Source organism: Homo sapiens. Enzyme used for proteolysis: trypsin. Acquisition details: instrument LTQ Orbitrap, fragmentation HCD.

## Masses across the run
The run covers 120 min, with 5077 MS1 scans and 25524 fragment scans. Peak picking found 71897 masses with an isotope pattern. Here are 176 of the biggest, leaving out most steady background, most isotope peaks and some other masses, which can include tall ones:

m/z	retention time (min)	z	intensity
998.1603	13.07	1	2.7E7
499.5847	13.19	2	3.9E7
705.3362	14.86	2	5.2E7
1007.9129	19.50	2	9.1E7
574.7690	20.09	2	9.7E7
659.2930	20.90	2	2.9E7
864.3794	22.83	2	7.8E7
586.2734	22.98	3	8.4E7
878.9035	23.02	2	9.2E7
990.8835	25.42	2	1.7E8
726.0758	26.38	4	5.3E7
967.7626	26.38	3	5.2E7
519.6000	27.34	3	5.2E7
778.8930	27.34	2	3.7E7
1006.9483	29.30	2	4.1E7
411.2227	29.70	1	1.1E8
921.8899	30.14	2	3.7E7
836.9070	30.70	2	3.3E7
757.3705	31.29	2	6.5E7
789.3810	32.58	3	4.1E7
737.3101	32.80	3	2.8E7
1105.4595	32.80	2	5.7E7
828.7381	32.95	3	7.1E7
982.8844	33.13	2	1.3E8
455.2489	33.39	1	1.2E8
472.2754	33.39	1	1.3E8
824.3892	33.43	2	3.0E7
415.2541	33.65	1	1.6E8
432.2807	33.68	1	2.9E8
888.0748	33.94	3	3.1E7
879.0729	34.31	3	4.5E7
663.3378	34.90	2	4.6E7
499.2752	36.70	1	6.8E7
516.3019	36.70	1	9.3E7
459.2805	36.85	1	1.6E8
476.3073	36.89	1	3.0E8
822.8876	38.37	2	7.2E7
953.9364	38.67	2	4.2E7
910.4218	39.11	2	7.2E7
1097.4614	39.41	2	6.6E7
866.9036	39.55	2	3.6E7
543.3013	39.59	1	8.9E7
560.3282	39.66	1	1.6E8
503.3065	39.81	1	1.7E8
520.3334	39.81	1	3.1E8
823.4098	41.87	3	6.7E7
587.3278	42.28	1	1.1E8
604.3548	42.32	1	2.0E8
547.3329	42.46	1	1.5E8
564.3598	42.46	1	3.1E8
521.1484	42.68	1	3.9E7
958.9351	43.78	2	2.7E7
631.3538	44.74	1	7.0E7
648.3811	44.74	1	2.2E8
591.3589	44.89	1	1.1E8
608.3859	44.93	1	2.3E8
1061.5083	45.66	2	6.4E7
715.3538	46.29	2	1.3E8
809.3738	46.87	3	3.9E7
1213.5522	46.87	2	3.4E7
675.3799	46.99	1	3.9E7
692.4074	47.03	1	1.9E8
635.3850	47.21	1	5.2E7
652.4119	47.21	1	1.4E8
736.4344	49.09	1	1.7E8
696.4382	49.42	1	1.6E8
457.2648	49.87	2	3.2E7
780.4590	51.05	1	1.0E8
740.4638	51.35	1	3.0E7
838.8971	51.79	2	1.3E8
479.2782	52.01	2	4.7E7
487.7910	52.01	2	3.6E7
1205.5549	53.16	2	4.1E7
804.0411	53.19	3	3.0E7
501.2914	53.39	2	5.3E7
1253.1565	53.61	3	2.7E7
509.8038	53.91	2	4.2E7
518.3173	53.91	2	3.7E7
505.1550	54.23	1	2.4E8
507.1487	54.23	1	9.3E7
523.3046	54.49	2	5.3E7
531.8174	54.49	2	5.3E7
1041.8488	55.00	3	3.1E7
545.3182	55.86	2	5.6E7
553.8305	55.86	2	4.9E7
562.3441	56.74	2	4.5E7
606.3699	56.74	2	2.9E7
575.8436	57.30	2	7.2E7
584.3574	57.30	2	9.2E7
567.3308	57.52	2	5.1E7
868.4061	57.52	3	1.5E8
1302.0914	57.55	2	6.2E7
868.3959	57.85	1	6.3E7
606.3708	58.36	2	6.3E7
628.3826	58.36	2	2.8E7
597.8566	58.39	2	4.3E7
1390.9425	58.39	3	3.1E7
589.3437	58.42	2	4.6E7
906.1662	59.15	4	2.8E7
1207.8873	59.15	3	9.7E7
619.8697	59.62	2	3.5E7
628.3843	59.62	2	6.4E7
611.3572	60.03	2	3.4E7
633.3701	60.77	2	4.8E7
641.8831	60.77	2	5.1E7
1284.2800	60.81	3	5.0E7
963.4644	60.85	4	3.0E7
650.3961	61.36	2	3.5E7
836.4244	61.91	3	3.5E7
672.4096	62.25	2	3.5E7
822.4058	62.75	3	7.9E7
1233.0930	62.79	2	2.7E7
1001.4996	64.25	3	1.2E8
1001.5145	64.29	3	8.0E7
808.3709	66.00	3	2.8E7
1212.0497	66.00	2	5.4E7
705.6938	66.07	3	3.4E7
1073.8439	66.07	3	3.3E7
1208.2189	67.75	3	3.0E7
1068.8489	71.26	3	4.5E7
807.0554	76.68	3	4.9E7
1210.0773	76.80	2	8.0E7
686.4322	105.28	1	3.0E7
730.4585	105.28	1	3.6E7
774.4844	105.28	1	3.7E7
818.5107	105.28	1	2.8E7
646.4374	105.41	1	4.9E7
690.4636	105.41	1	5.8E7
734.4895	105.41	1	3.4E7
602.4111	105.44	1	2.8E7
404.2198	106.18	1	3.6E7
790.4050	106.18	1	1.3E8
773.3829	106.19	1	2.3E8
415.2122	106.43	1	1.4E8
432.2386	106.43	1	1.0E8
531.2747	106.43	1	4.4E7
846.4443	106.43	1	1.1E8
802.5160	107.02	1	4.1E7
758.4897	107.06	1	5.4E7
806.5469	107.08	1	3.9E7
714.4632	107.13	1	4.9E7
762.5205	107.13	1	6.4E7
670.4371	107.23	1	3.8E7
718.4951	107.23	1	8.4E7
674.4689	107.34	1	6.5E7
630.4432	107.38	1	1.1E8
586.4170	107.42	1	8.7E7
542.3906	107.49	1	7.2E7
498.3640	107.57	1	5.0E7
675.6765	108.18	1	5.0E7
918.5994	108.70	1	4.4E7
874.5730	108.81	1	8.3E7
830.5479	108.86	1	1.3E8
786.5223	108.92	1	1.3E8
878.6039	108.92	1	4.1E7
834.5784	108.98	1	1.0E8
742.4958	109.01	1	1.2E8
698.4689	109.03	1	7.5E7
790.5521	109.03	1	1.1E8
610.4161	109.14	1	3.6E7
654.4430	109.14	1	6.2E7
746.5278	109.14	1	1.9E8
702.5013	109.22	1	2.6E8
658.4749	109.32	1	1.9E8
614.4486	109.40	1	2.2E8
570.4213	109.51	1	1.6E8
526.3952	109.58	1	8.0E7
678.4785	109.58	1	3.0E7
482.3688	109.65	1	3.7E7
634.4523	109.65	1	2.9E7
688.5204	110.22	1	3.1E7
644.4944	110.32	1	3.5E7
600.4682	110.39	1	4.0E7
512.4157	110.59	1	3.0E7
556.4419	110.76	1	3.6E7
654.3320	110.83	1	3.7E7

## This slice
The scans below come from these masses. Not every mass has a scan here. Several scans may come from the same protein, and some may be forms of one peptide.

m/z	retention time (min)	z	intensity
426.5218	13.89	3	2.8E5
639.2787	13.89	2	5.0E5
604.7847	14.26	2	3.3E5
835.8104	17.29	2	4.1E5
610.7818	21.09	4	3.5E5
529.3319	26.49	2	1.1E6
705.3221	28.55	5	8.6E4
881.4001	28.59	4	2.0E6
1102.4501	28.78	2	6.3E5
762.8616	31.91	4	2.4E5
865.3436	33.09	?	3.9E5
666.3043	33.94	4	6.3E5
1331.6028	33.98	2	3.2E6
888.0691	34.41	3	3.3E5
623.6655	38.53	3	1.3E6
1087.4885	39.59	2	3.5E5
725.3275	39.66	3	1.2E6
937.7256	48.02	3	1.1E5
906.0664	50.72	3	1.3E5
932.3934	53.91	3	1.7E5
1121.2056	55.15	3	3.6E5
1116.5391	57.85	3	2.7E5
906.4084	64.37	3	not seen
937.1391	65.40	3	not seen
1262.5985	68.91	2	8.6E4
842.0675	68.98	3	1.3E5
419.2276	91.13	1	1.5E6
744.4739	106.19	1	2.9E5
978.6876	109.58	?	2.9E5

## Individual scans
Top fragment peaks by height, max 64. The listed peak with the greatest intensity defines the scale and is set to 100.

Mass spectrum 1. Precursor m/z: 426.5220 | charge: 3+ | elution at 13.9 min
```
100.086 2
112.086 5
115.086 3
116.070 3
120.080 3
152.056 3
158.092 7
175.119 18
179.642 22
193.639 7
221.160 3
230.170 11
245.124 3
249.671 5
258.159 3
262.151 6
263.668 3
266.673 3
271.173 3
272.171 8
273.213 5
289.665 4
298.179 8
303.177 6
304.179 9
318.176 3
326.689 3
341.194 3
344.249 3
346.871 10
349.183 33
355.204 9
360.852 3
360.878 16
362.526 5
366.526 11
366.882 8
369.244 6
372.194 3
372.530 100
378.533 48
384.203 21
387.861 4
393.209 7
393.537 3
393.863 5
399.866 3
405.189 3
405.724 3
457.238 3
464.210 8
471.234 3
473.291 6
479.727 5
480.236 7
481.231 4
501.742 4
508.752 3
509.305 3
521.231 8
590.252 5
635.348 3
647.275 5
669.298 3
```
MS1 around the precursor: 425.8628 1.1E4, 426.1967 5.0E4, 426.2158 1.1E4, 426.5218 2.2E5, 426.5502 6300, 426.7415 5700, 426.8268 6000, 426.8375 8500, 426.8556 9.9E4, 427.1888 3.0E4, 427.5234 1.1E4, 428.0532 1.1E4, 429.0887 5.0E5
Top candidate: [TMT6plex]-RM[Oxidation]GS[Phospho]GDSSR
Est. probability: 99%
Labelled peaks:
R-NH3 immonium 112.086
y1-NH3 158.092
y1 175.119
b1++ 193.639
cleaved tag 230.170
y2-NH3 245.124
y2 262.151
y3 349.183
precursor-H3PO4+++ 393.863
precursor-CH4SO+++ 405.189
y4 464.210
y5 521.231
y6-H3PO4 590.252
y7-H3PO4 647.275

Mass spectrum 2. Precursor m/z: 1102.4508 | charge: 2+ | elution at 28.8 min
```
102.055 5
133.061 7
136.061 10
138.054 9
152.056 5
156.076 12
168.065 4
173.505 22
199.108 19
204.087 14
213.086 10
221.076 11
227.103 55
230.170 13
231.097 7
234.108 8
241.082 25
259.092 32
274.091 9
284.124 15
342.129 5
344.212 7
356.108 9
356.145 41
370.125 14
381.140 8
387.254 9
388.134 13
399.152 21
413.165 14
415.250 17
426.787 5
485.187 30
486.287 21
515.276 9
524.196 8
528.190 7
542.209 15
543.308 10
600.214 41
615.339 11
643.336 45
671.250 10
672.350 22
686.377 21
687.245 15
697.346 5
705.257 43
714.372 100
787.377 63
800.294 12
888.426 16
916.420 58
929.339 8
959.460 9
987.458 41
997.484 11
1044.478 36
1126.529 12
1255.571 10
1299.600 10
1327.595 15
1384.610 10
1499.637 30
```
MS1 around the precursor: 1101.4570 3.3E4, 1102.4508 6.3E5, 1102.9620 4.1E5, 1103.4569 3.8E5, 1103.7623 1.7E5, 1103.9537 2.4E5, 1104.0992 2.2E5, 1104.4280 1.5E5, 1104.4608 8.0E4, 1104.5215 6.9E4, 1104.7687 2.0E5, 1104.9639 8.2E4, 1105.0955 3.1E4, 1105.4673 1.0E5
Top candidate: [TMT6plex]-GGAAGEDEAGGPEGDPEEEDS
Est. probability: 99%
Labelled peaks:
E immonium 102.055
y2 221.076
cleaved tag 230.170
internal GPE 284.124
internal DPE 342.129
b2 344.212
internal PEE 356.145
internal EEE-H2O 370.125
a3 387.254
internal EEE 388.134
internal PEGD 399.152
b3 415.250
internal PEEE 485.187
b4 486.287
b5 543.308
internal PEEED 600.214
b6 672.350
y6-H2O 687.245
y6 705.257
b7 787.377
a8 888.426
b8 916.420
a9 959.460
b9 987.458
b10 1044.478
a13 1299.600
b13 1327.595
b14 1384.610
b15 1499.637

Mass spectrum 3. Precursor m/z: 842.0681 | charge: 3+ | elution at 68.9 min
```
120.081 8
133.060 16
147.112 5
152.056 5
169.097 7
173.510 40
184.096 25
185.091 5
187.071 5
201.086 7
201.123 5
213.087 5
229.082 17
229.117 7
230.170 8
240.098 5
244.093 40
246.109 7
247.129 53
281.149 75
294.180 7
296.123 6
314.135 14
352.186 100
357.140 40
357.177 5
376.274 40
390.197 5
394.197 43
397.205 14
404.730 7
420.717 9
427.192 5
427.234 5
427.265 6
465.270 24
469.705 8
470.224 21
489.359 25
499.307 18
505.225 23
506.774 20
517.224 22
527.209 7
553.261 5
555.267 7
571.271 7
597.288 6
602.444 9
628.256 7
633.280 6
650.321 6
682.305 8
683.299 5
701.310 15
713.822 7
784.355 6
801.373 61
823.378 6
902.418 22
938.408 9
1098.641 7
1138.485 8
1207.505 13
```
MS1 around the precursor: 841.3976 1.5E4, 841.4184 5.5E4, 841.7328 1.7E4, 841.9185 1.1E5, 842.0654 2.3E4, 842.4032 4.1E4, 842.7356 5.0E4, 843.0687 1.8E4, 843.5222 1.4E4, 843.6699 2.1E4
Top candidate: [TMT6plex]-SLS[Phospho]PEDAESLSVLSVPSPDTAN
Est. probability: 85%
Labelled peaks:
y1 133.060
y2-NH3 187.071
cleaved tag 230.170
b3-H3PO4 499.307
y5 517.224
b3 597.288
y7-H2O 683.299
y7 701.310
b5 823.378
b6 938.408
b8 1138.485
b9-H2O 1207.505

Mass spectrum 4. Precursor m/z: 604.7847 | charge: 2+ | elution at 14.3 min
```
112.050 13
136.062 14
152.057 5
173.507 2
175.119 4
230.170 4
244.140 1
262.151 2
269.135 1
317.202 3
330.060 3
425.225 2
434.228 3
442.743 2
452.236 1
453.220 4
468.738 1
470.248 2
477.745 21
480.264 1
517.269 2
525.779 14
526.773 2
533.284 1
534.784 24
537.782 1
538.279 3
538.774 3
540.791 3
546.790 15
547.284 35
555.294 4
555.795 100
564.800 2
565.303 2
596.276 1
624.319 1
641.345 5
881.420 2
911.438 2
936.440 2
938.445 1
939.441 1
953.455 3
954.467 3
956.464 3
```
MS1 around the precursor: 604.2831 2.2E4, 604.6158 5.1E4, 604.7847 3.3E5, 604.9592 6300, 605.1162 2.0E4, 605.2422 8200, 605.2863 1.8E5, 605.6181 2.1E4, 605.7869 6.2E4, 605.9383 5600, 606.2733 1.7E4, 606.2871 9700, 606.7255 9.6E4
Top candidate: [TMT6plex]-SYSGS[Phospho]RSR
Est. probability: 55%
Other possibilities: [TMT6plex]-SYSGSRS[Phospho]R, 15%
The site of the modification is ambiguous.
Labelled peaks for the first candidate:
y1 175.119
cleaved tag 230.170
y2-H2O 244.140
y2 262.151
b1 317.202
b6-H3PO4++ 425.225
b7-H3PO4++ 468.738
b2 480.264
precursor-H3PO4++ 555.795
precursor-NH3++ 596.276
b4 624.319

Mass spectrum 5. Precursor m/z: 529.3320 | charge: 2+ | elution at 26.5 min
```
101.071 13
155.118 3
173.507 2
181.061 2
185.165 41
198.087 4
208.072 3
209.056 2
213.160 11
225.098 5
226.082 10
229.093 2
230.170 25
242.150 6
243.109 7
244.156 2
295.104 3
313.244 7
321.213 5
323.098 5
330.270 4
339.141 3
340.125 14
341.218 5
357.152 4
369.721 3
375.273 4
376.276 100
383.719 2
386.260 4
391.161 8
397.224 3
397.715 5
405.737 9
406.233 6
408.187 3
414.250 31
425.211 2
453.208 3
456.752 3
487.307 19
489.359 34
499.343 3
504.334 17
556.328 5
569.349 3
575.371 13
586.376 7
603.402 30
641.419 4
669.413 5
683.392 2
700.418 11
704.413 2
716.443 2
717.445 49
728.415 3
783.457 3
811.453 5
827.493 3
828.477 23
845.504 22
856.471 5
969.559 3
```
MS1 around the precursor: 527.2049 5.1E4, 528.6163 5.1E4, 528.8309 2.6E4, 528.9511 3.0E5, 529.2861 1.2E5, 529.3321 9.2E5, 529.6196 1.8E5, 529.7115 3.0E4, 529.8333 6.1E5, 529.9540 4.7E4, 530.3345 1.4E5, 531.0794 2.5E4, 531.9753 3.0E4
Top candidate: VIQNNLK[TMT6plex]
Est. probability: 98%
Labelled peaks:
Q immonium 101.071
a2 185.165
b2 213.160
internal NN 229.093
cleaved tag 230.170
internal IQ 242.150
internal QN 243.109
b3 341.218
internal QNN 357.152
y1 376.276
y2 489.359
y3-NH3 586.376
y3 603.402
y4-NH3 700.418
y4 717.445
y5-NH3 828.477
y5 845.504

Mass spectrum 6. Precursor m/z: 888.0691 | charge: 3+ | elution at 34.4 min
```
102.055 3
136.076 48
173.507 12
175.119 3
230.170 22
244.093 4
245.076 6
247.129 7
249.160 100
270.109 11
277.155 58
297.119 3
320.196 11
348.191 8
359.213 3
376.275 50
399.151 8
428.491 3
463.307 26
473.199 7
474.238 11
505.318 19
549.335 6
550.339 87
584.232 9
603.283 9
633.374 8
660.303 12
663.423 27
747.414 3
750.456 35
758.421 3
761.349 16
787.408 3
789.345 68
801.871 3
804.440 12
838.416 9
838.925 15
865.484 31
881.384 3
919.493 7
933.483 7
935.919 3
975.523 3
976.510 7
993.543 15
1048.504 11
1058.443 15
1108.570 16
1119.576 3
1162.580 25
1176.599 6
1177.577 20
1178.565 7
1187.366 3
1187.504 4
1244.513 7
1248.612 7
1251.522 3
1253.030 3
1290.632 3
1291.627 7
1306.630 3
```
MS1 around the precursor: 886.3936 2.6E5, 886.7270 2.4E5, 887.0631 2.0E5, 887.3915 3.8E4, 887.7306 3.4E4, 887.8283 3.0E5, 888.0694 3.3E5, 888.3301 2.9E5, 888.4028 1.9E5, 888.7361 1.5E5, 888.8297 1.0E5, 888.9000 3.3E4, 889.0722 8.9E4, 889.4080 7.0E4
Top candidate: [TMT6plex]-EDEGEPGDEGQLEDEGNQEK[TMT6plex]
Est. probability: 99%
Labelled peaks:
E immonium 102.055
cleaved tag 230.170
internal PGD 270.109
b1 359.213
y1 376.275
internal EPGD 399.151
b2 474.238
y2 505.318
internal PGDEGQ 584.232
b3 603.283
y3 633.374
b4 660.303
y4 747.414
a5 761.349
y5-NH3 787.408
b5 789.345
y5 804.440
y6 933.483
y7 1048.504
b8 1058.443
b9 1187.504
b10 1244.513
y9 1290.632

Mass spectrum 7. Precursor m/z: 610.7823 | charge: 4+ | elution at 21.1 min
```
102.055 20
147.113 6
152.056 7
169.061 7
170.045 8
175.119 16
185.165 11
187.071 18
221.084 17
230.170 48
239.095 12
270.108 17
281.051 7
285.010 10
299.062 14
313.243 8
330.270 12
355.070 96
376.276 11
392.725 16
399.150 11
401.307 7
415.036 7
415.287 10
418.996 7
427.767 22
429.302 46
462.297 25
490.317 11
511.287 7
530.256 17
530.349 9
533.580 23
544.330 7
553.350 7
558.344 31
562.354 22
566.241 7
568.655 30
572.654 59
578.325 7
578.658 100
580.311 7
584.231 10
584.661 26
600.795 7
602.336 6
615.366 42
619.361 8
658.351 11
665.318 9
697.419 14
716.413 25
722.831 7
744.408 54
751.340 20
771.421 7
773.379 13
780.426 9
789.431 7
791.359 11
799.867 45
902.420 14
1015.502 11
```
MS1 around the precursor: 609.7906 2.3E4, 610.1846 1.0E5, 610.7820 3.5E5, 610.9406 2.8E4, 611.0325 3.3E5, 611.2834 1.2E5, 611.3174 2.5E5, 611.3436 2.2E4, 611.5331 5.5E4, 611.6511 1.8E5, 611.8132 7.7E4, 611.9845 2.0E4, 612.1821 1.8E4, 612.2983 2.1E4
Top candidate: [TMT6plex]-ANLSSDEDGSSDDEPEEGK[TMT6plex] isolated at M+1
Est. probability: 50%
Labelled peaks:
E immonium 102.055
cleaved tag 230.170
y1 376.276
y2-H2O 415.287
y3-H2O 544.330
b4 615.366
y5-NH3 771.421

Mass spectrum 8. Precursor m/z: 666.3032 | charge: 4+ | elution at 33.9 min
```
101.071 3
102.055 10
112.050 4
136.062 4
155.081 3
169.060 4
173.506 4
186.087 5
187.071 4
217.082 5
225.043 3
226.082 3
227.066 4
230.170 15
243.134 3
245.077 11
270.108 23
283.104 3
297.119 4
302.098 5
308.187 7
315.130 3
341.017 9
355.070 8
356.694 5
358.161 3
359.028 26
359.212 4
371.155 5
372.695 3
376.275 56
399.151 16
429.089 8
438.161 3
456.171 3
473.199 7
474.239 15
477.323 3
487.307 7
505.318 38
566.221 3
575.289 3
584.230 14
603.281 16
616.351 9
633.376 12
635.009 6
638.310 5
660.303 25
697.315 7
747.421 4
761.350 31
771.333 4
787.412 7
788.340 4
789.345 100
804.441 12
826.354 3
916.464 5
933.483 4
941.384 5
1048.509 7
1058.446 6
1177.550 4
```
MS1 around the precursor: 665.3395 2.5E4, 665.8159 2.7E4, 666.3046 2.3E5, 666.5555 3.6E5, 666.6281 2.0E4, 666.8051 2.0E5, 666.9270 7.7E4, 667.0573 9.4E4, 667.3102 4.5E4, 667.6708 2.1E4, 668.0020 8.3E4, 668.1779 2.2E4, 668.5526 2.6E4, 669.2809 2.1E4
The same neutral mass as scan 6, at another charge and at about the same time. Recurring here: scan 6's b8, y1, y2, y3, y4, y5, y6 and y7.
Top candidate: [TMT6plex]-EDEGEPGDEGQLEDEGNQEK[TMT6plex]
Est. probability: 99%
Labelled peaks:
Q immonium 101.071
E immonium 102.055
internal PG 155.081
internal EG-H2O 169.060
internal GQ 186.087
internal EG 187.071
internal DE-CO 217.082
internal DE-H2O 227.066
cleaved tag 230.170
internal LE 243.134
internal DE 245.077
internal PGD 270.108
internal EGQ-H2O 297.119
internal DEG 302.098
y3-H2O++ 308.187
internal EGQ 315.130
internal LED 358.161
b1 359.212
y1 376.275
internal EPGD 399.151
internal PGDEG 456.171
b2 474.239
y2-H2O 487.307
y2 505.318
a3 575.289
internal PGDEGQ 584.230
b3 603.281
y3-NH3 616.351
y3 633.376
b4 660.303
y4 747.421
a5 761.350
b5-H2O 771.333
y5-NH3 787.412
b5 789.345
y5 804.441
y6-NH3 916.464
y6 933.483
y7 1048.509
b8 1058.446
y8 1177.550

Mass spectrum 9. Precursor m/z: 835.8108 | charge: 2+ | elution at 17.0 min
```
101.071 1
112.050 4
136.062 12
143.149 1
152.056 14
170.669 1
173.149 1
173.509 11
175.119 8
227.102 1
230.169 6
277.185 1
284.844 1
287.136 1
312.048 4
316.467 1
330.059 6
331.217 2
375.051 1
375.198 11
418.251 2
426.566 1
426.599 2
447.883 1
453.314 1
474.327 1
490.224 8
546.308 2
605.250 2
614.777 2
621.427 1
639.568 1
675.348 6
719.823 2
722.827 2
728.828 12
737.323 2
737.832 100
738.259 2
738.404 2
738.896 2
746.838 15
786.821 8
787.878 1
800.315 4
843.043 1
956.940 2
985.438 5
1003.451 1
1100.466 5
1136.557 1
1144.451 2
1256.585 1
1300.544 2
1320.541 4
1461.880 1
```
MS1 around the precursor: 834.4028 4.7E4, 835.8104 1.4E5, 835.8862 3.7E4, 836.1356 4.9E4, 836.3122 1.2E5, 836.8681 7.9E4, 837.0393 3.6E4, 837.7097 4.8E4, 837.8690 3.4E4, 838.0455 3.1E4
Top candidate: [TMT6plex]-TSQEGS[Phospho]S[Phospho]DDAER
Est. probability: 99%
Labelled peaks:
Q immonium 101.071
y1 175.119
cleaved tag 230.169
y2-NH3 287.136
b1 331.217
y3 375.198
b2 418.251
y4 490.224
b3 546.308
y5 605.250
b4 675.348
precursor-H3PO4++ 786.821

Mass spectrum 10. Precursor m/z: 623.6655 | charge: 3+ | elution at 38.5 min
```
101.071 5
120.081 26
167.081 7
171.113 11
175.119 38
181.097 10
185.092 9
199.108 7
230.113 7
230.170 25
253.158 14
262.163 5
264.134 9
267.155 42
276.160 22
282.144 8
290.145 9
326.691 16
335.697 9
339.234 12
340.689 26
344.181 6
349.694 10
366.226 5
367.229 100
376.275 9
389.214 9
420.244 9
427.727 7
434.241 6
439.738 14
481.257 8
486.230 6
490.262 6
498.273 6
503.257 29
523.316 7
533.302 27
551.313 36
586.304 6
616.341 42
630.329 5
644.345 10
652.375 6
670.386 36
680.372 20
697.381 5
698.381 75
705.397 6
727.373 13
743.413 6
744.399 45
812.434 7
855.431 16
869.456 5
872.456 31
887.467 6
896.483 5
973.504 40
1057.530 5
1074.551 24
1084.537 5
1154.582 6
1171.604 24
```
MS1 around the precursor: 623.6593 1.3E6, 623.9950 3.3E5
Top candidate: [TMT6plex]-HPSFPTTQQLNVDR
Est. probability: 99%
Labelled peaks:
Q immonium 101.071
F immonium 120.081
internal PS-H2O 167.081
internal PT-CO 171.113
y1 175.119
internal PT-H2O 181.097
internal PS 185.092
internal PT 199.108
internal TQ 230.113
cleaved tag 230.170
b3-H2O++ 267.155
b3++ 276.160
y2 290.145
a1 339.234
b4-H2O++ 340.689
b4++ 349.694
b1 367.229
y3 389.214
y7-H2O++ 427.727
b6-H2O++ 439.738
y4-NH3 486.230
b7-H2O++ 490.262
y4 503.257
a3 523.316
b3-H2O 533.302
b3 551.313
y10++ 586.304
y5 616.341
a4 670.386
b4-H2O 680.372
b4 698.381
y6-NH3 727.373
y6 744.399
y7-NH3 855.431
y7 872.456
b6 896.483
y8 973.504
y9-NH3 1057.530
y9 1074.551
y10-NH3 1154.582
y10 1171.604

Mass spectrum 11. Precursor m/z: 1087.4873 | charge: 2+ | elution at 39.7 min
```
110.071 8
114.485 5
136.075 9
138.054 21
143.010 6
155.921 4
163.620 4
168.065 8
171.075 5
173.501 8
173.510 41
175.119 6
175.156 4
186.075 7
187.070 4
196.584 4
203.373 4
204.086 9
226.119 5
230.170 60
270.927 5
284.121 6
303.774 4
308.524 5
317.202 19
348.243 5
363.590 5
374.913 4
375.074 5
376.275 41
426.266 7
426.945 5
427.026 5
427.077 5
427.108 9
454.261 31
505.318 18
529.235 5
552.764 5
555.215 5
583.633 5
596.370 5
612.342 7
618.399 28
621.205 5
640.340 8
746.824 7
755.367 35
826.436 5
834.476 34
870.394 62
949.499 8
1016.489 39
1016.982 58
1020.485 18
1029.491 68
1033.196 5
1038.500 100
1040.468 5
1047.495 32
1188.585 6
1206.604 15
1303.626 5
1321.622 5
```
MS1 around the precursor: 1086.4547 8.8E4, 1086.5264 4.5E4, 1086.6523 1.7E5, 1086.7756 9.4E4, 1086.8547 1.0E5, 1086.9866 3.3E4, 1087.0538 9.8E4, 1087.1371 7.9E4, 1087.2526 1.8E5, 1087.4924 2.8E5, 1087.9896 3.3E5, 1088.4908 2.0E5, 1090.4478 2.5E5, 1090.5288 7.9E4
Top candidate: [TMT6plex]-SHWDDSTS[Phospho]DSELEK[TMT6plex]
Est. probability: 55%
Other possibilities: [TMT6plex]-SHWDDST[Phospho]SDSELEK[TMT6plex], 25%; [TMT6plex]-SHWDDS[Phospho]TSDSELEK[TMT6plex], 20%
The site of the modification is ambiguous.
Labelled peaks for the first candidate:
H immonium 110.071
cleaved tag 230.170
b1 317.202
y1 376.275
a2 426.266
b2 454.261
y2 505.318
a3 612.342
y3 618.399
b3 640.340
b4 755.367
y5 834.476
b5 870.394
y6 949.499
precursor-H3PO4++ 1038.500
b7-H2O 1040.468
y9-H3PO4 1206.604
y10-H3PO4 1321.622

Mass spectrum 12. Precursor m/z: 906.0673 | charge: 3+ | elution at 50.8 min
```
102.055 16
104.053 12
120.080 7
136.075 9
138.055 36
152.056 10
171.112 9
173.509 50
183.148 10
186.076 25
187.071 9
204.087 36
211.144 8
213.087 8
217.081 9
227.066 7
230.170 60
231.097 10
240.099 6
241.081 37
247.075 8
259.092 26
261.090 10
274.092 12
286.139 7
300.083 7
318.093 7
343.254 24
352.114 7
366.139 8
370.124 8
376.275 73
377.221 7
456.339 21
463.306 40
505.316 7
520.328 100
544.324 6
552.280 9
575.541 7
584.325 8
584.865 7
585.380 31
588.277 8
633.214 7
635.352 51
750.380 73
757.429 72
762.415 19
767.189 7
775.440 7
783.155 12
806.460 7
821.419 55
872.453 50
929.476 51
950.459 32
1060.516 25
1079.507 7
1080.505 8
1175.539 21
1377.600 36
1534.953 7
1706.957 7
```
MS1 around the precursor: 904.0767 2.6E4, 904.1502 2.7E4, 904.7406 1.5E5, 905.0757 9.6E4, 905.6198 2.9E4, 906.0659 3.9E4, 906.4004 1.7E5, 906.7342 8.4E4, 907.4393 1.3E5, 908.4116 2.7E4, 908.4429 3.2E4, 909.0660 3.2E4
Top candidate: [TMT6plex]-ILEGDN[Deamidated]GMDSDMEEEADDGSK[TMT6plex]
Est. probability: 99%
Labelled peaks:
E immonium 102.055
M immonium 104.053
internal EG 187.071
cleaved tag 230.170
internal EE-CO 231.097
internal EE-H2O 241.081
internal MD 247.075
internal EE 259.092
internal ME 261.090
internal DSD-H2O 300.083
internal DSD 318.093
b1 343.254
y1 376.275
b2 456.339
y2 463.306
y3 520.328
b3 585.380
y4 635.352
y5 750.380
b5 757.429
y6 821.419
b6 872.453
b7 929.476
y7 950.459
b8 1060.516
y8 1079.507
y8 13C 1080.505
b9 1175.539
b11 1377.600

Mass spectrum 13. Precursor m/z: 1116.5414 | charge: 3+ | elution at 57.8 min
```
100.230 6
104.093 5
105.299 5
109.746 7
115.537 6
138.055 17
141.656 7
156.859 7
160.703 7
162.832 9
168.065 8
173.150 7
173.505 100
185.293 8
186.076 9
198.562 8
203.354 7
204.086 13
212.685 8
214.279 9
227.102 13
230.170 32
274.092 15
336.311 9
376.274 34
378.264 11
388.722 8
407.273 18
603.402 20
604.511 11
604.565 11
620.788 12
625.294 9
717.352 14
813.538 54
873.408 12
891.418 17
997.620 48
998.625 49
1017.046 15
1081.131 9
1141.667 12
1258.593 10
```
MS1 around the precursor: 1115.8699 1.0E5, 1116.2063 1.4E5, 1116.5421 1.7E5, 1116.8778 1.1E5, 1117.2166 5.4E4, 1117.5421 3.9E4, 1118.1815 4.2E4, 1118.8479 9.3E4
Top candidate: [TMT6plex]-MQNNSSPSIS[Phospho]PNTSFTSDGSPSPLGGIK[TMT6plex] isolated at M+2
Est. probability: 35%
Other possibilities: [TMT6plex]-MQNNSSPSISPNTS[Phospho]FTSDGSPSPLGGIK[TMT6plex] isolated at M+2, 15%; [TMT6plex]-MQNNSSPSISPNTSFTS[Phospho]DGSPSPLGGIK[TMT6plex] isolated at M+2, 10%; [TMT6plex]-MQNNSSPS[Phospho]ISPNTSFTSDGSPSPLGGIK[TMT6plex] isolated at M+2, 10%
The site of the modification is ambiguous.
Labelled peaks for the first candidate:
cleaved tag 230.170
y1 376.274
y6++ 407.273
y4 603.402
b4 717.352
y6 813.538
b6-H2O 873.408
b6 891.418
y8 997.620
y8 13C 998.625
y10 1141.667

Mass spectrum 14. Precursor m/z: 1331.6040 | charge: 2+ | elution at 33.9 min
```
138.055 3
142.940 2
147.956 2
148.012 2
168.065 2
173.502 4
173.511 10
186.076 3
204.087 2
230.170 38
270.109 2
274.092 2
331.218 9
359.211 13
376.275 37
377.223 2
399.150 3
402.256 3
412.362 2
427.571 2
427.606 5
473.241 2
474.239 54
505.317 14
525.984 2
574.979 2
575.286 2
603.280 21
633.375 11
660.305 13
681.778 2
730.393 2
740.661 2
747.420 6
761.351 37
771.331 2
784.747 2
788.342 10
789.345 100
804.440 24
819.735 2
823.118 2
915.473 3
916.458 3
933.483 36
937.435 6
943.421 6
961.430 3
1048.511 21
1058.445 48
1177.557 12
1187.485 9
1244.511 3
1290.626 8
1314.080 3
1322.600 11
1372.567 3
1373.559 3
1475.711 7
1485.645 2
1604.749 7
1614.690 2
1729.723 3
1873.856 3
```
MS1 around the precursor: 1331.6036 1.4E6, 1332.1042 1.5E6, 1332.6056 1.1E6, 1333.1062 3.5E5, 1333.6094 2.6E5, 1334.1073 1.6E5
Same neutral mass as scan 6, at another charge. The peaks in common include that scan's y1, y2, y3, y4, y5, y6, y7 and y9.
Top candidate: [TMT6plex]-EDEGEPGDEGQLEDEGNQEK[TMT6plex]
Est. probability: 99%
Labelled peaks:
cleaved tag 230.170
internal PGD 270.109
a1 331.218
b1 359.211
y1 376.275
internal EPGD 399.150
b2 474.239
y2 505.317
a3 575.286
b3 603.280
y3 633.375
b4 660.305
y4-NH3 730.393
y4 747.420
a5 761.351
b5-H2O 771.331
b5 789.345
y5 804.440
y6-H2O 915.473
y6-NH3 916.458
y6 933.483
y15++ 937.435
b7 943.421
y7 1048.511
b8 1058.445
y8 1177.557
b9 1187.485
b10 1244.511
y9 1290.626
precursor-H2O++ 1322.600
b11 1372.567
b11 13C 1373.559
y11 1475.711
b12 1485.645
y12 1604.749
b13 1614.690
b14 1729.723
y15 1873.856

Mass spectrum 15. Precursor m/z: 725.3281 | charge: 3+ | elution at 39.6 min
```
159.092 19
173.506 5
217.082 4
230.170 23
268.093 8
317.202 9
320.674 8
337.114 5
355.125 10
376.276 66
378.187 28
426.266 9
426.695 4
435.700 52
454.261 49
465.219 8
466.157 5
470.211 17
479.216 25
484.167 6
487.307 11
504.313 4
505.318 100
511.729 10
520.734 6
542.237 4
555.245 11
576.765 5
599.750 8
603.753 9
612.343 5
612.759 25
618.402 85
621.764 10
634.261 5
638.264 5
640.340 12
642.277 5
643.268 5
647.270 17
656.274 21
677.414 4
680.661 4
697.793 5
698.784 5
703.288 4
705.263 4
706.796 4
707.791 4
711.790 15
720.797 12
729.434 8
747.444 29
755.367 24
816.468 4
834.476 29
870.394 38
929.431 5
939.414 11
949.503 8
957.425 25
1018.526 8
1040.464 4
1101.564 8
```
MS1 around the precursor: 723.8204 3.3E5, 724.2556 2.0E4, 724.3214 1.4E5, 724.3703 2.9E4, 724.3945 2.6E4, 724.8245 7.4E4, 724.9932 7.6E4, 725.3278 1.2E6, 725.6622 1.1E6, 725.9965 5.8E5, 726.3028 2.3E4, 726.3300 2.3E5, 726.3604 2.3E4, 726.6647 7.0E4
Top candidate: [TMT6plex]-SHWDDSTS[Phospho]DSELEK[TMT6plex]
Est. probability: 55%
Other possibilities: [TMT6plex]-SHWDDST[Phospho]SDSELEK[TMT6plex], 35%; [TMT6plex]-SHWDDS[Phospho]TSDSELEK[TMT6plex], 5%
The site of the modification is ambiguous.
Labelled peaks for the first candidate:
W immonium 159.092
internal SE 217.082
cleaved tag 230.170
b1 317.202
b3++ 320.674
y1 376.276
b4++ 378.187
a2 426.266
b5-H2O++ 426.695
b5++ 435.700
b2 454.261
b6-H2O++ 470.211
b6++ 479.216
y2-H2O 487.307
y2 505.318
b7-H2O++ 520.734
a3 612.343
y3 618.402
b9-H3PO4++ 621.764
b3 640.340
b10-H2O++ 705.263
y4-H2O 729.434
y4 747.444
b4 755.367
y5-H2O 816.468
y5 834.476
b5 870.394
a6 929.431
b6-H2O 939.414
y6 949.503
b6 957.425
y7-H3PO4 1018.526
b7-H2O 1040.464

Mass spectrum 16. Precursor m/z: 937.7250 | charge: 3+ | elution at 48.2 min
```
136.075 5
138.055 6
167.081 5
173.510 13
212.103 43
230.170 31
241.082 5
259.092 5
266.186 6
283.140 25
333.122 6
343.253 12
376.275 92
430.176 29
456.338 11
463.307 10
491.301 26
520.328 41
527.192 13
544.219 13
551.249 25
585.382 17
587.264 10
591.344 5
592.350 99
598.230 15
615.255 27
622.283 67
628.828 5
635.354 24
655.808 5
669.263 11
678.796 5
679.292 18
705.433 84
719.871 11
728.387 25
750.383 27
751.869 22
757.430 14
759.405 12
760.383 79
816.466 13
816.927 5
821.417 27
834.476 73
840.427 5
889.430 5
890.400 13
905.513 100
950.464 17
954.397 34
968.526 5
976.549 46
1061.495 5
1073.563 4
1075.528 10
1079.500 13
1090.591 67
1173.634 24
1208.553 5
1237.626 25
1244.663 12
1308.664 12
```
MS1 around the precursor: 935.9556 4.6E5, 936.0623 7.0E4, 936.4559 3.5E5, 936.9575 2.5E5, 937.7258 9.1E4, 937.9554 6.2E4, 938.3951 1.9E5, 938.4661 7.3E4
Compared with scan 12, this peptide measures about 94.97 Da heavier. The peaks in common include that scan's y1, y2, y3, y4, y5, y6, y7 and y8.
Top candidate: [TMT6plex]-ILEGDNGM[Oxidation]DS[Phospho]DMEEEADDGSK[TMT6plex]
Est. probability: 95%
Labelled peaks:
cleaved tag 230.170
b1 343.253
y1 376.275
b2 456.338
y2 463.307
y3 520.328
b3 585.382
y4 635.354
y5 750.383
b5 757.430
y6 821.417
y7 950.464
y8-H2O 1061.495
b8 1075.528
y8 1079.500
y9 1208.553

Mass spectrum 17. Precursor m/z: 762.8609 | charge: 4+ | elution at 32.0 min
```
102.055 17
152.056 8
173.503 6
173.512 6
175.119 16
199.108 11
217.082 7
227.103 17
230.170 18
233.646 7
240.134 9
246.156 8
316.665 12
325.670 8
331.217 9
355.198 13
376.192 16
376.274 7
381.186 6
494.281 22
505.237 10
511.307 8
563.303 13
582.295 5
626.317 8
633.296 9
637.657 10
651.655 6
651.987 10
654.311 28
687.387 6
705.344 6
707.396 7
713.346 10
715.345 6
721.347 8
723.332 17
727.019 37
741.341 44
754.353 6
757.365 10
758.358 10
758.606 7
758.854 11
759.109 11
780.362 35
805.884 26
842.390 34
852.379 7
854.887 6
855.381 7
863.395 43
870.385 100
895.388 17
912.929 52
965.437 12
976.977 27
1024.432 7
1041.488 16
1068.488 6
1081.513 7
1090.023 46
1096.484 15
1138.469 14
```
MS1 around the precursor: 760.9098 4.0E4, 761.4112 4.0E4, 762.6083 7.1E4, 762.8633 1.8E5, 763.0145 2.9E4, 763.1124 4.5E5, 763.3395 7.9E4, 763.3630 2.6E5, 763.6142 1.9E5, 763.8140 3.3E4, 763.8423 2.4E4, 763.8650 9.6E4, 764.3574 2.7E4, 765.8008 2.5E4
Top candidate: TYC[Carbamidomethyl]SEPEK[TMT6plex]VDK[TMT6plex]DNEDFQESNR
Est. probability: 99%
Labelled peaks:
E immonium 102.055
y1 175.119
cleaved tag 230.170
y3 376.192
y4 505.237
y5 633.296
b12+++ 637.657
internal VDK[TMT6plex]D 687.387
precursor-H2O++++ 758.358
precursor-NH3++++ 758.606
precursor-NH3++++ 13C 758.854
precursor-NH3++++ 13C2 759.109
y6 780.362
y11++ 805.884
y12-NH3++ 854.887
y12-NH3++ 13C 855.381
y12++ 863.395
y7 895.388
y13++ 912.929
y8 1024.432
y9 1138.469

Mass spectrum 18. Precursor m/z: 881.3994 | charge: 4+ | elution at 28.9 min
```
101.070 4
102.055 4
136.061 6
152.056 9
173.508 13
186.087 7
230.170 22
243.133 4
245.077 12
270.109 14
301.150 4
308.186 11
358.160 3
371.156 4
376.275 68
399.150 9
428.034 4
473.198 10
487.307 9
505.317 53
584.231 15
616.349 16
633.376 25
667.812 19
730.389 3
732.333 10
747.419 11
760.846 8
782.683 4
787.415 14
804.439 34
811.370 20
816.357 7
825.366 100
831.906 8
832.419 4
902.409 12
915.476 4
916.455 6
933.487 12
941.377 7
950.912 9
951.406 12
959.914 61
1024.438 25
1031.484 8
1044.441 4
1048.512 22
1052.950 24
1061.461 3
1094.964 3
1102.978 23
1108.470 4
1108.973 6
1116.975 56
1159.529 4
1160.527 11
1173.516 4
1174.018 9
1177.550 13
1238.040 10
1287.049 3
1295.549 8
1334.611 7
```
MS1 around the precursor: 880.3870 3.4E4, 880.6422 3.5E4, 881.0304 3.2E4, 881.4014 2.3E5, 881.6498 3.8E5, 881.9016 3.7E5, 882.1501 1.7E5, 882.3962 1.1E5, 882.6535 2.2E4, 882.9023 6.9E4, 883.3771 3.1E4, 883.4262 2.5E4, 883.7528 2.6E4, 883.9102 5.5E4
Compared with scan 14, this peptide measures about 860.38 Da heavier. Recurring here: scan 14's y1, y2, y3, y4, y5, y6, y7 and y8. Shifted by that mass: that scan's b2 to 1334.611 (b9 here).
Top candidate: TEC[Carbamidomethyl]EGK[TMT6plex]REDEGEPGDEGQLEDEGNQEK[TMT6plex]
Est. probability: 99%
Labelled peaks:
Q immonium 101.070
E immonium 102.055
internal GQ 186.087
cleaved tag 230.170
internal LE 243.133
internal ED 245.077
internal PGD 270.109
y3-H2O++ 308.186
internal LED 358.160
y1 376.275
internal EPGD 399.150
y2-H2O 487.307
y2 505.317
internal PGDEGQ 584.231
y3-NH3 616.349
y3 633.376
b9++ 667.812
y4-NH3 730.389
b10++ 732.333
y4 747.419
b11++ 760.846
b19+++ 782.683
y5-NH3 787.415
y5 804.439
b12-H2O++ 816.357
b12++ 825.366
b14++ 902.409
y6-H2O 915.476
y6 933.487
b15-H2O++ 950.912
b15-NH3++ 951.406
b15++ 959.914
b16++ 1024.438
y7-NH3 1031.484
b17-NH3++ 1044.441
y7 1048.512
b17++ 1052.950
b18-NH3++ 1108.470
b18-NH3++ 13C 1108.973
b18++ 1116.975
y8-NH3 1160.527
b19++ 1173.516
b19++ 13C 1174.018
y8 1177.550
b20++ 1238.040
b21-NH3++ 1287.049
b21++ 1295.549
b9 1334.611

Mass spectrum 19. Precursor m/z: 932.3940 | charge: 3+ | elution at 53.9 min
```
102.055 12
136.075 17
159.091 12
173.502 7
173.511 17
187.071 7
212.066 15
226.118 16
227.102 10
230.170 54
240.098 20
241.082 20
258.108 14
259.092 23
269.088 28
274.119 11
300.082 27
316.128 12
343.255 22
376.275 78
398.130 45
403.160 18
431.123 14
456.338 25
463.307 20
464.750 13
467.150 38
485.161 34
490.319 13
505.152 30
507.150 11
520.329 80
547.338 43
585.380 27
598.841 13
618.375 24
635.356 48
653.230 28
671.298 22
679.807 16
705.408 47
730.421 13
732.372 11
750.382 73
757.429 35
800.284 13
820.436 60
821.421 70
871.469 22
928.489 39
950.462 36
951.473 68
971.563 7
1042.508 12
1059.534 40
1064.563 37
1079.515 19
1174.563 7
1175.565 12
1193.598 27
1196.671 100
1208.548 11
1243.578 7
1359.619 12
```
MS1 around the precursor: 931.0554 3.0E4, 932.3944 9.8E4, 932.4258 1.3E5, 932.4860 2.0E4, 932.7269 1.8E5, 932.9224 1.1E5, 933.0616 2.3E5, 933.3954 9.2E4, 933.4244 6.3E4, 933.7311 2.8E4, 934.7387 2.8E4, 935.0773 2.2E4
Relative to scan 16, the neutral mass is about 15.99 Da lighter. Recurring here: that scan's y1, y2, y3, y4, y5, y6, y7 and y9. Moved by the same mass: that scan's b8 to 1059.534.
Top candidate: [TMT6plex]-ILEGDNGMDS[Phospho]DMEEEADDGSK[TMT6plex]
Est. probability: 99%
Labelled peaks:
E immonium 102.055
cleaved tag 230.170
b1 343.255
y1 376.275
b2 456.338
y2 463.307
y3 520.329
b3 585.380
y4 635.356
y5-H2O 732.372
y5 750.382
b5 757.429
y6 821.421
b6 871.469
b7 928.489
y7 950.462
b8-NH3 1042.508
b8 1059.534
b9 1174.563
y9 1208.548
b10-H3PO4 1243.578

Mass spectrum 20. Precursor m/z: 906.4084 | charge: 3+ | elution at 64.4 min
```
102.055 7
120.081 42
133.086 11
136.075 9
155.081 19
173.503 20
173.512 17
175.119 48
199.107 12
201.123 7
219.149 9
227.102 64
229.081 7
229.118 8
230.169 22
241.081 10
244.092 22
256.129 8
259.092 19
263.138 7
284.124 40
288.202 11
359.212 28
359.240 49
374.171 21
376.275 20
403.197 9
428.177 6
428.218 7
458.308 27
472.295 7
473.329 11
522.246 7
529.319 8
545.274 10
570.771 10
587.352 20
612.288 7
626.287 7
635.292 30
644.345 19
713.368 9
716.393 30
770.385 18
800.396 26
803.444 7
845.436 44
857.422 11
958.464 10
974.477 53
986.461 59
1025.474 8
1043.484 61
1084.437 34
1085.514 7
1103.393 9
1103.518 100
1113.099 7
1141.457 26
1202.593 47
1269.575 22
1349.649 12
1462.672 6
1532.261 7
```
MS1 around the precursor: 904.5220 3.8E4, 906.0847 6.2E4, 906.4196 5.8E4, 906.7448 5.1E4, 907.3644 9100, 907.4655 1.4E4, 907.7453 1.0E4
Top candidate: [TMT6plex]-Q[Deamidated]LGDS[Phospho]SGEGPEFVEEEEEVALR isolated at M+1
Est. probability: 90%
Labelled peaks:
E immonium 102.055
F immonium 120.081
internal GP 155.081
y1 175.119
internal PE-CO 199.107
internal VE-CO 201.123
internal PE 227.102
internal VE 229.118
cleaved tag 230.169
internal EE-H2O 241.081
internal GEG 244.092
internal EE 259.092
internal EGP 284.124
y2 288.202
b1 359.212
y3 359.240
internal PEF 374.171
y4 458.308
b2 472.295
b3 529.319
y5 587.352
b4 644.345
b5-H3PO4 713.368
y6 716.393
b6-H3PO4 800.396
y7 845.436
b7-H3PO4 857.422
y8 974.477
b8-H3PO4 986.461
b9-H3PO4 1043.484
b8 1084.437
y9-H2O 1085.514
y9 1103.518
b9 1141.457
y10 1202.593
b11-H3PO4 1269.575
y11 1349.649

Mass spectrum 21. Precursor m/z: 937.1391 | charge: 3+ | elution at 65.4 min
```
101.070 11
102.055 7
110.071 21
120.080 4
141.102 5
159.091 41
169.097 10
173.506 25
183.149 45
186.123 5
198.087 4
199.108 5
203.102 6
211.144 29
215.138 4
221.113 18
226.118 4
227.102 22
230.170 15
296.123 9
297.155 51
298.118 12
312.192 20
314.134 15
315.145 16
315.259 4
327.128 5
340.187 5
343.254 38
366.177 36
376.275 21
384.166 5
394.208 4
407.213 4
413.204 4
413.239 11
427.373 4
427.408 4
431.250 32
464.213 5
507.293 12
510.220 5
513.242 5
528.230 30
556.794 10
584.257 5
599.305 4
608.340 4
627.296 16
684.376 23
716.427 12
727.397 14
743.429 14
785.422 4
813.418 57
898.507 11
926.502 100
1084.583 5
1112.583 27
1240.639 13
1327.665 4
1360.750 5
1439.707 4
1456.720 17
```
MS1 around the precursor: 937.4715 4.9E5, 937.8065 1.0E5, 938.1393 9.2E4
Top candidate: [TMT6plex]-IPEDEIWQSEPESVDVPAQPITT
Est. probability: 99%
Labelled peaks:
Q immonium 101.070
y1-H2O 102.055
internal PA-CO 141.102
W immonium 159.091
internal PA 169.097
internal PI-CO 183.149
internal PE-CO 199.108
y2-H2O 203.102
internal PI 211.144
internal IT 215.138
y2 221.113
internal QP 226.118
internal PE 227.102
cleaved tag 230.170
internal SEP-H2O 296.123
internal PAQ 297.155
internal PIT 312.192
internal SEP 314.134
internal WQ 315.145
a1 315.259
b1 343.254
internal PAQP 394.208
internal PESV 413.204
y4-H2O 413.239
y4 431.250
internal PAQPI 507.293
internal PESVD 528.230
internal PEDEI 584.257
internal PAQPIT 608.340
internal PESVDV 627.296
b4 684.376
y7 727.397
a5 785.422
b5 813.418
a6 898.507
b6 926.502
a7 1084.583
b7 1112.583
b8 1240.639
b9 1327.665
b10 1456.720

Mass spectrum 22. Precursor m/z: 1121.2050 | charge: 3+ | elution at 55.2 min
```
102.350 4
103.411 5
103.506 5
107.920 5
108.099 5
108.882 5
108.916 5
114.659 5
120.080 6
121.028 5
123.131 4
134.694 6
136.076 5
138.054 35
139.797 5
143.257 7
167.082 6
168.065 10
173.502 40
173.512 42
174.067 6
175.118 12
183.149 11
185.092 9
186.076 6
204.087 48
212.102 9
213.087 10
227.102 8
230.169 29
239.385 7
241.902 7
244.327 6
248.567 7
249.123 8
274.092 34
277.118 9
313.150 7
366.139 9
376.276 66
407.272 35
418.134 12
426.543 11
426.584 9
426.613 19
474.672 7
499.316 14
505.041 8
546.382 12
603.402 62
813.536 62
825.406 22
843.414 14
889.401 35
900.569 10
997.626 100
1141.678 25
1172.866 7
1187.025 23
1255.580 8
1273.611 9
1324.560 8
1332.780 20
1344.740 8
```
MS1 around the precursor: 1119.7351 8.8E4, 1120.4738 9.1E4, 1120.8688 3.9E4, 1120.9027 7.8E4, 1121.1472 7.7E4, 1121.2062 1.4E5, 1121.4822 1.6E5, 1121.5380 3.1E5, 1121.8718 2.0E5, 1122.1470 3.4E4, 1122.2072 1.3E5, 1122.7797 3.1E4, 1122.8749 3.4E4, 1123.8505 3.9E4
Top candidate: [TMT6plex]-M[Oxidation]QNNSS[Phospho]PSISPNTSFTSDGSPSPLGGIK[TMT6plex]
Est. probability: 50%
Other possibilities: [TMT6plex]-M[Oxidation]QNNS[Phospho]SPSISPNTSFTSDGSPSPLGGIK[TMT6plex], 30%; [TMT6plex]-M[Oxidation]QNNSSPSIS[Phospho]PNTSFTSDGSPSPLGGIK[TMT6plex], 10%
The site of the modification is ambiguous.
Labelled peaks for the first candidate:
F immonium 120.080
internal PS-H2O 167.082
internal PS 185.092
internal PN 212.102
cleaved tag 230.169
internal FT 249.123
internal PNT 313.150
y1 376.276
y6++ 407.272
y8++ 499.316
y3 546.382
y4 603.402
y6 813.536
b6-H3PO4 889.401
y7 900.569
y8 997.626
y10 1141.678
b10-H3PO4 1273.611

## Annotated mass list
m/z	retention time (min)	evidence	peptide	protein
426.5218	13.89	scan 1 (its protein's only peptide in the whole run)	[TMT6plex]-RM[Oxidation]GS[Phospho]GDSSR	PHF10 (rests on one peptide)
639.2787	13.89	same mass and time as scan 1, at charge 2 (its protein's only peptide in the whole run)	[TMT6plex]-RM[Oxidation]GS[Phospho]GDSSR	PHF10 (rests on one peptide)
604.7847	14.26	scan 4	[TMT6plex]-SYSGS[Phospho]RSR (uncertain)	SRSF6, if the peptide is right
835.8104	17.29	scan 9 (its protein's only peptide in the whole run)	[TMT6plex]-TSQEGS[Phospho]S[Phospho]DDAER	ATRX (rests on one peptide)
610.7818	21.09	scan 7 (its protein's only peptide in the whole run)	[TMT6plex]-ANLSSDEDGSSDDEPEEGK[TMT6plex] isolated at M+1 (uncertain)	ATRX, if the peptide is right (rests on one peptide)
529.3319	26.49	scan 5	VIQNNLK[TMT6plex]	NID2
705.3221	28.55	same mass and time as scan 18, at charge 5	TEC[Carbamidomethyl]EGK[TMT6plex]REDEGEPGDEGQLEDEGNQEK[TMT6plex]	TCEAL5
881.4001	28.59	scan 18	TEC[Carbamidomethyl]EGK[TMT6plex]REDEGEPGDEGQLEDEGNQEK[TMT6plex]	TCEAL5
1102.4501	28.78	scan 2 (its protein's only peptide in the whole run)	[TMT6plex]-GGAAGEDEAGGPEGDPEEEDS	TACC1 (rests on one peptide)
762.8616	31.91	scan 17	TYC[Carbamidomethyl]SEPEK[TMT6plex]VDK[TMT6plex]DNEDFQESNR	CP
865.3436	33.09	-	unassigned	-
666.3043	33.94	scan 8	[TMT6plex]-EDEGEPGDEGQLEDEGNQEK[TMT6plex]	TCEAL5
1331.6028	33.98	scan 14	[TMT6plex]-EDEGEPGDEGQLEDEGNQEK[TMT6plex]	TCEAL5
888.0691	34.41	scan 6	[TMT6plex]-EDEGEPGDEGQLEDEGNQEK[TMT6plex]	TCEAL5
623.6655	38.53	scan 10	[TMT6plex]-HPSFPTTQQLNVDR	NID2
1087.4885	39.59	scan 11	[TMT6plex]-SHWDDSTS[Phospho]DSELEK[TMT6plex] (site uncertain)	MAP1A
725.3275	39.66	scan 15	[TMT6plex]-SHWDDSTS[Phospho]DSELEK[TMT6plex] (site uncertain)	MAP1A
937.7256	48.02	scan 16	[TMT6plex]-ILEGDNGM[Oxidation]DS[Phospho]DMEEEADDGSK[TMT6plex]	CAAP1
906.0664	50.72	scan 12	[TMT6plex]-ILEGDN[Deamidated]GMDSDMEEEADDGSK[TMT6plex]	CAAP1
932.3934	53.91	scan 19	[TMT6plex]-ILEGDNGMDS[Phospho]DMEEEADDGSK[TMT6plex]	CAAP1
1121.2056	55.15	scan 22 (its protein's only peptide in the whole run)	[TMT6plex]-M[Oxidation]QNNSS[Phospho]PSISPNTSFTSDGSPSPLGGIK[TMT6plex] (site uncertain)	XRN2 (rests on one peptide)
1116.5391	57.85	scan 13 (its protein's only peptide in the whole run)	[TMT6plex]-MQNNSSPSIS[Phospho]PNTSFTSDGSPSPLGGIK[TMT6plex] isolated at M+2 (only a guess)	XRN2, if the peptide is right (rests on one peptide)
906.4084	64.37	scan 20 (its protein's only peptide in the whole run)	[TMT6plex]-Q[Deamidated]LGDS[Phospho]SGEGPEFVEEEEEVALR isolated at M+1	CHD4 (rests on one peptide)
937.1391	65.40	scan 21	[TMT6plex]-IPEDEIWQSEPESVDVPAQPITT	MAOB
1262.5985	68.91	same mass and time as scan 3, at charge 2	[TMT6plex]-SLS[Phospho]PEDAESLSVLSVPSPDTAN	MAP1A
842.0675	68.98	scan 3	[TMT6plex]-SLS[Phospho]PEDAESLSVLSVPSPDTAN	MAP1A
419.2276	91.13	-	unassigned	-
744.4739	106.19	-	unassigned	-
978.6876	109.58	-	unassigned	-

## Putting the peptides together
- Scans 3, 11 and 15: 2 peptides of Microtubule-associated protein 1A (MAP1A, P78559). These scans cover residues 1144-1165 and 2099-2112 of its 2803 residues.
- Scans 5 and 10: 2 peptides of Nidogen-2 (NID2, Q14112). These scans cover residues 715-728 and 1310-1316 of its 1375 residues.
- Scans 6, 8, 14 and 18: 2 peptides of Transcription elongation factor A protein-like 5 (TCEAL5, Q5H9L2). These scans cover residues 48-74 of its 206 residues.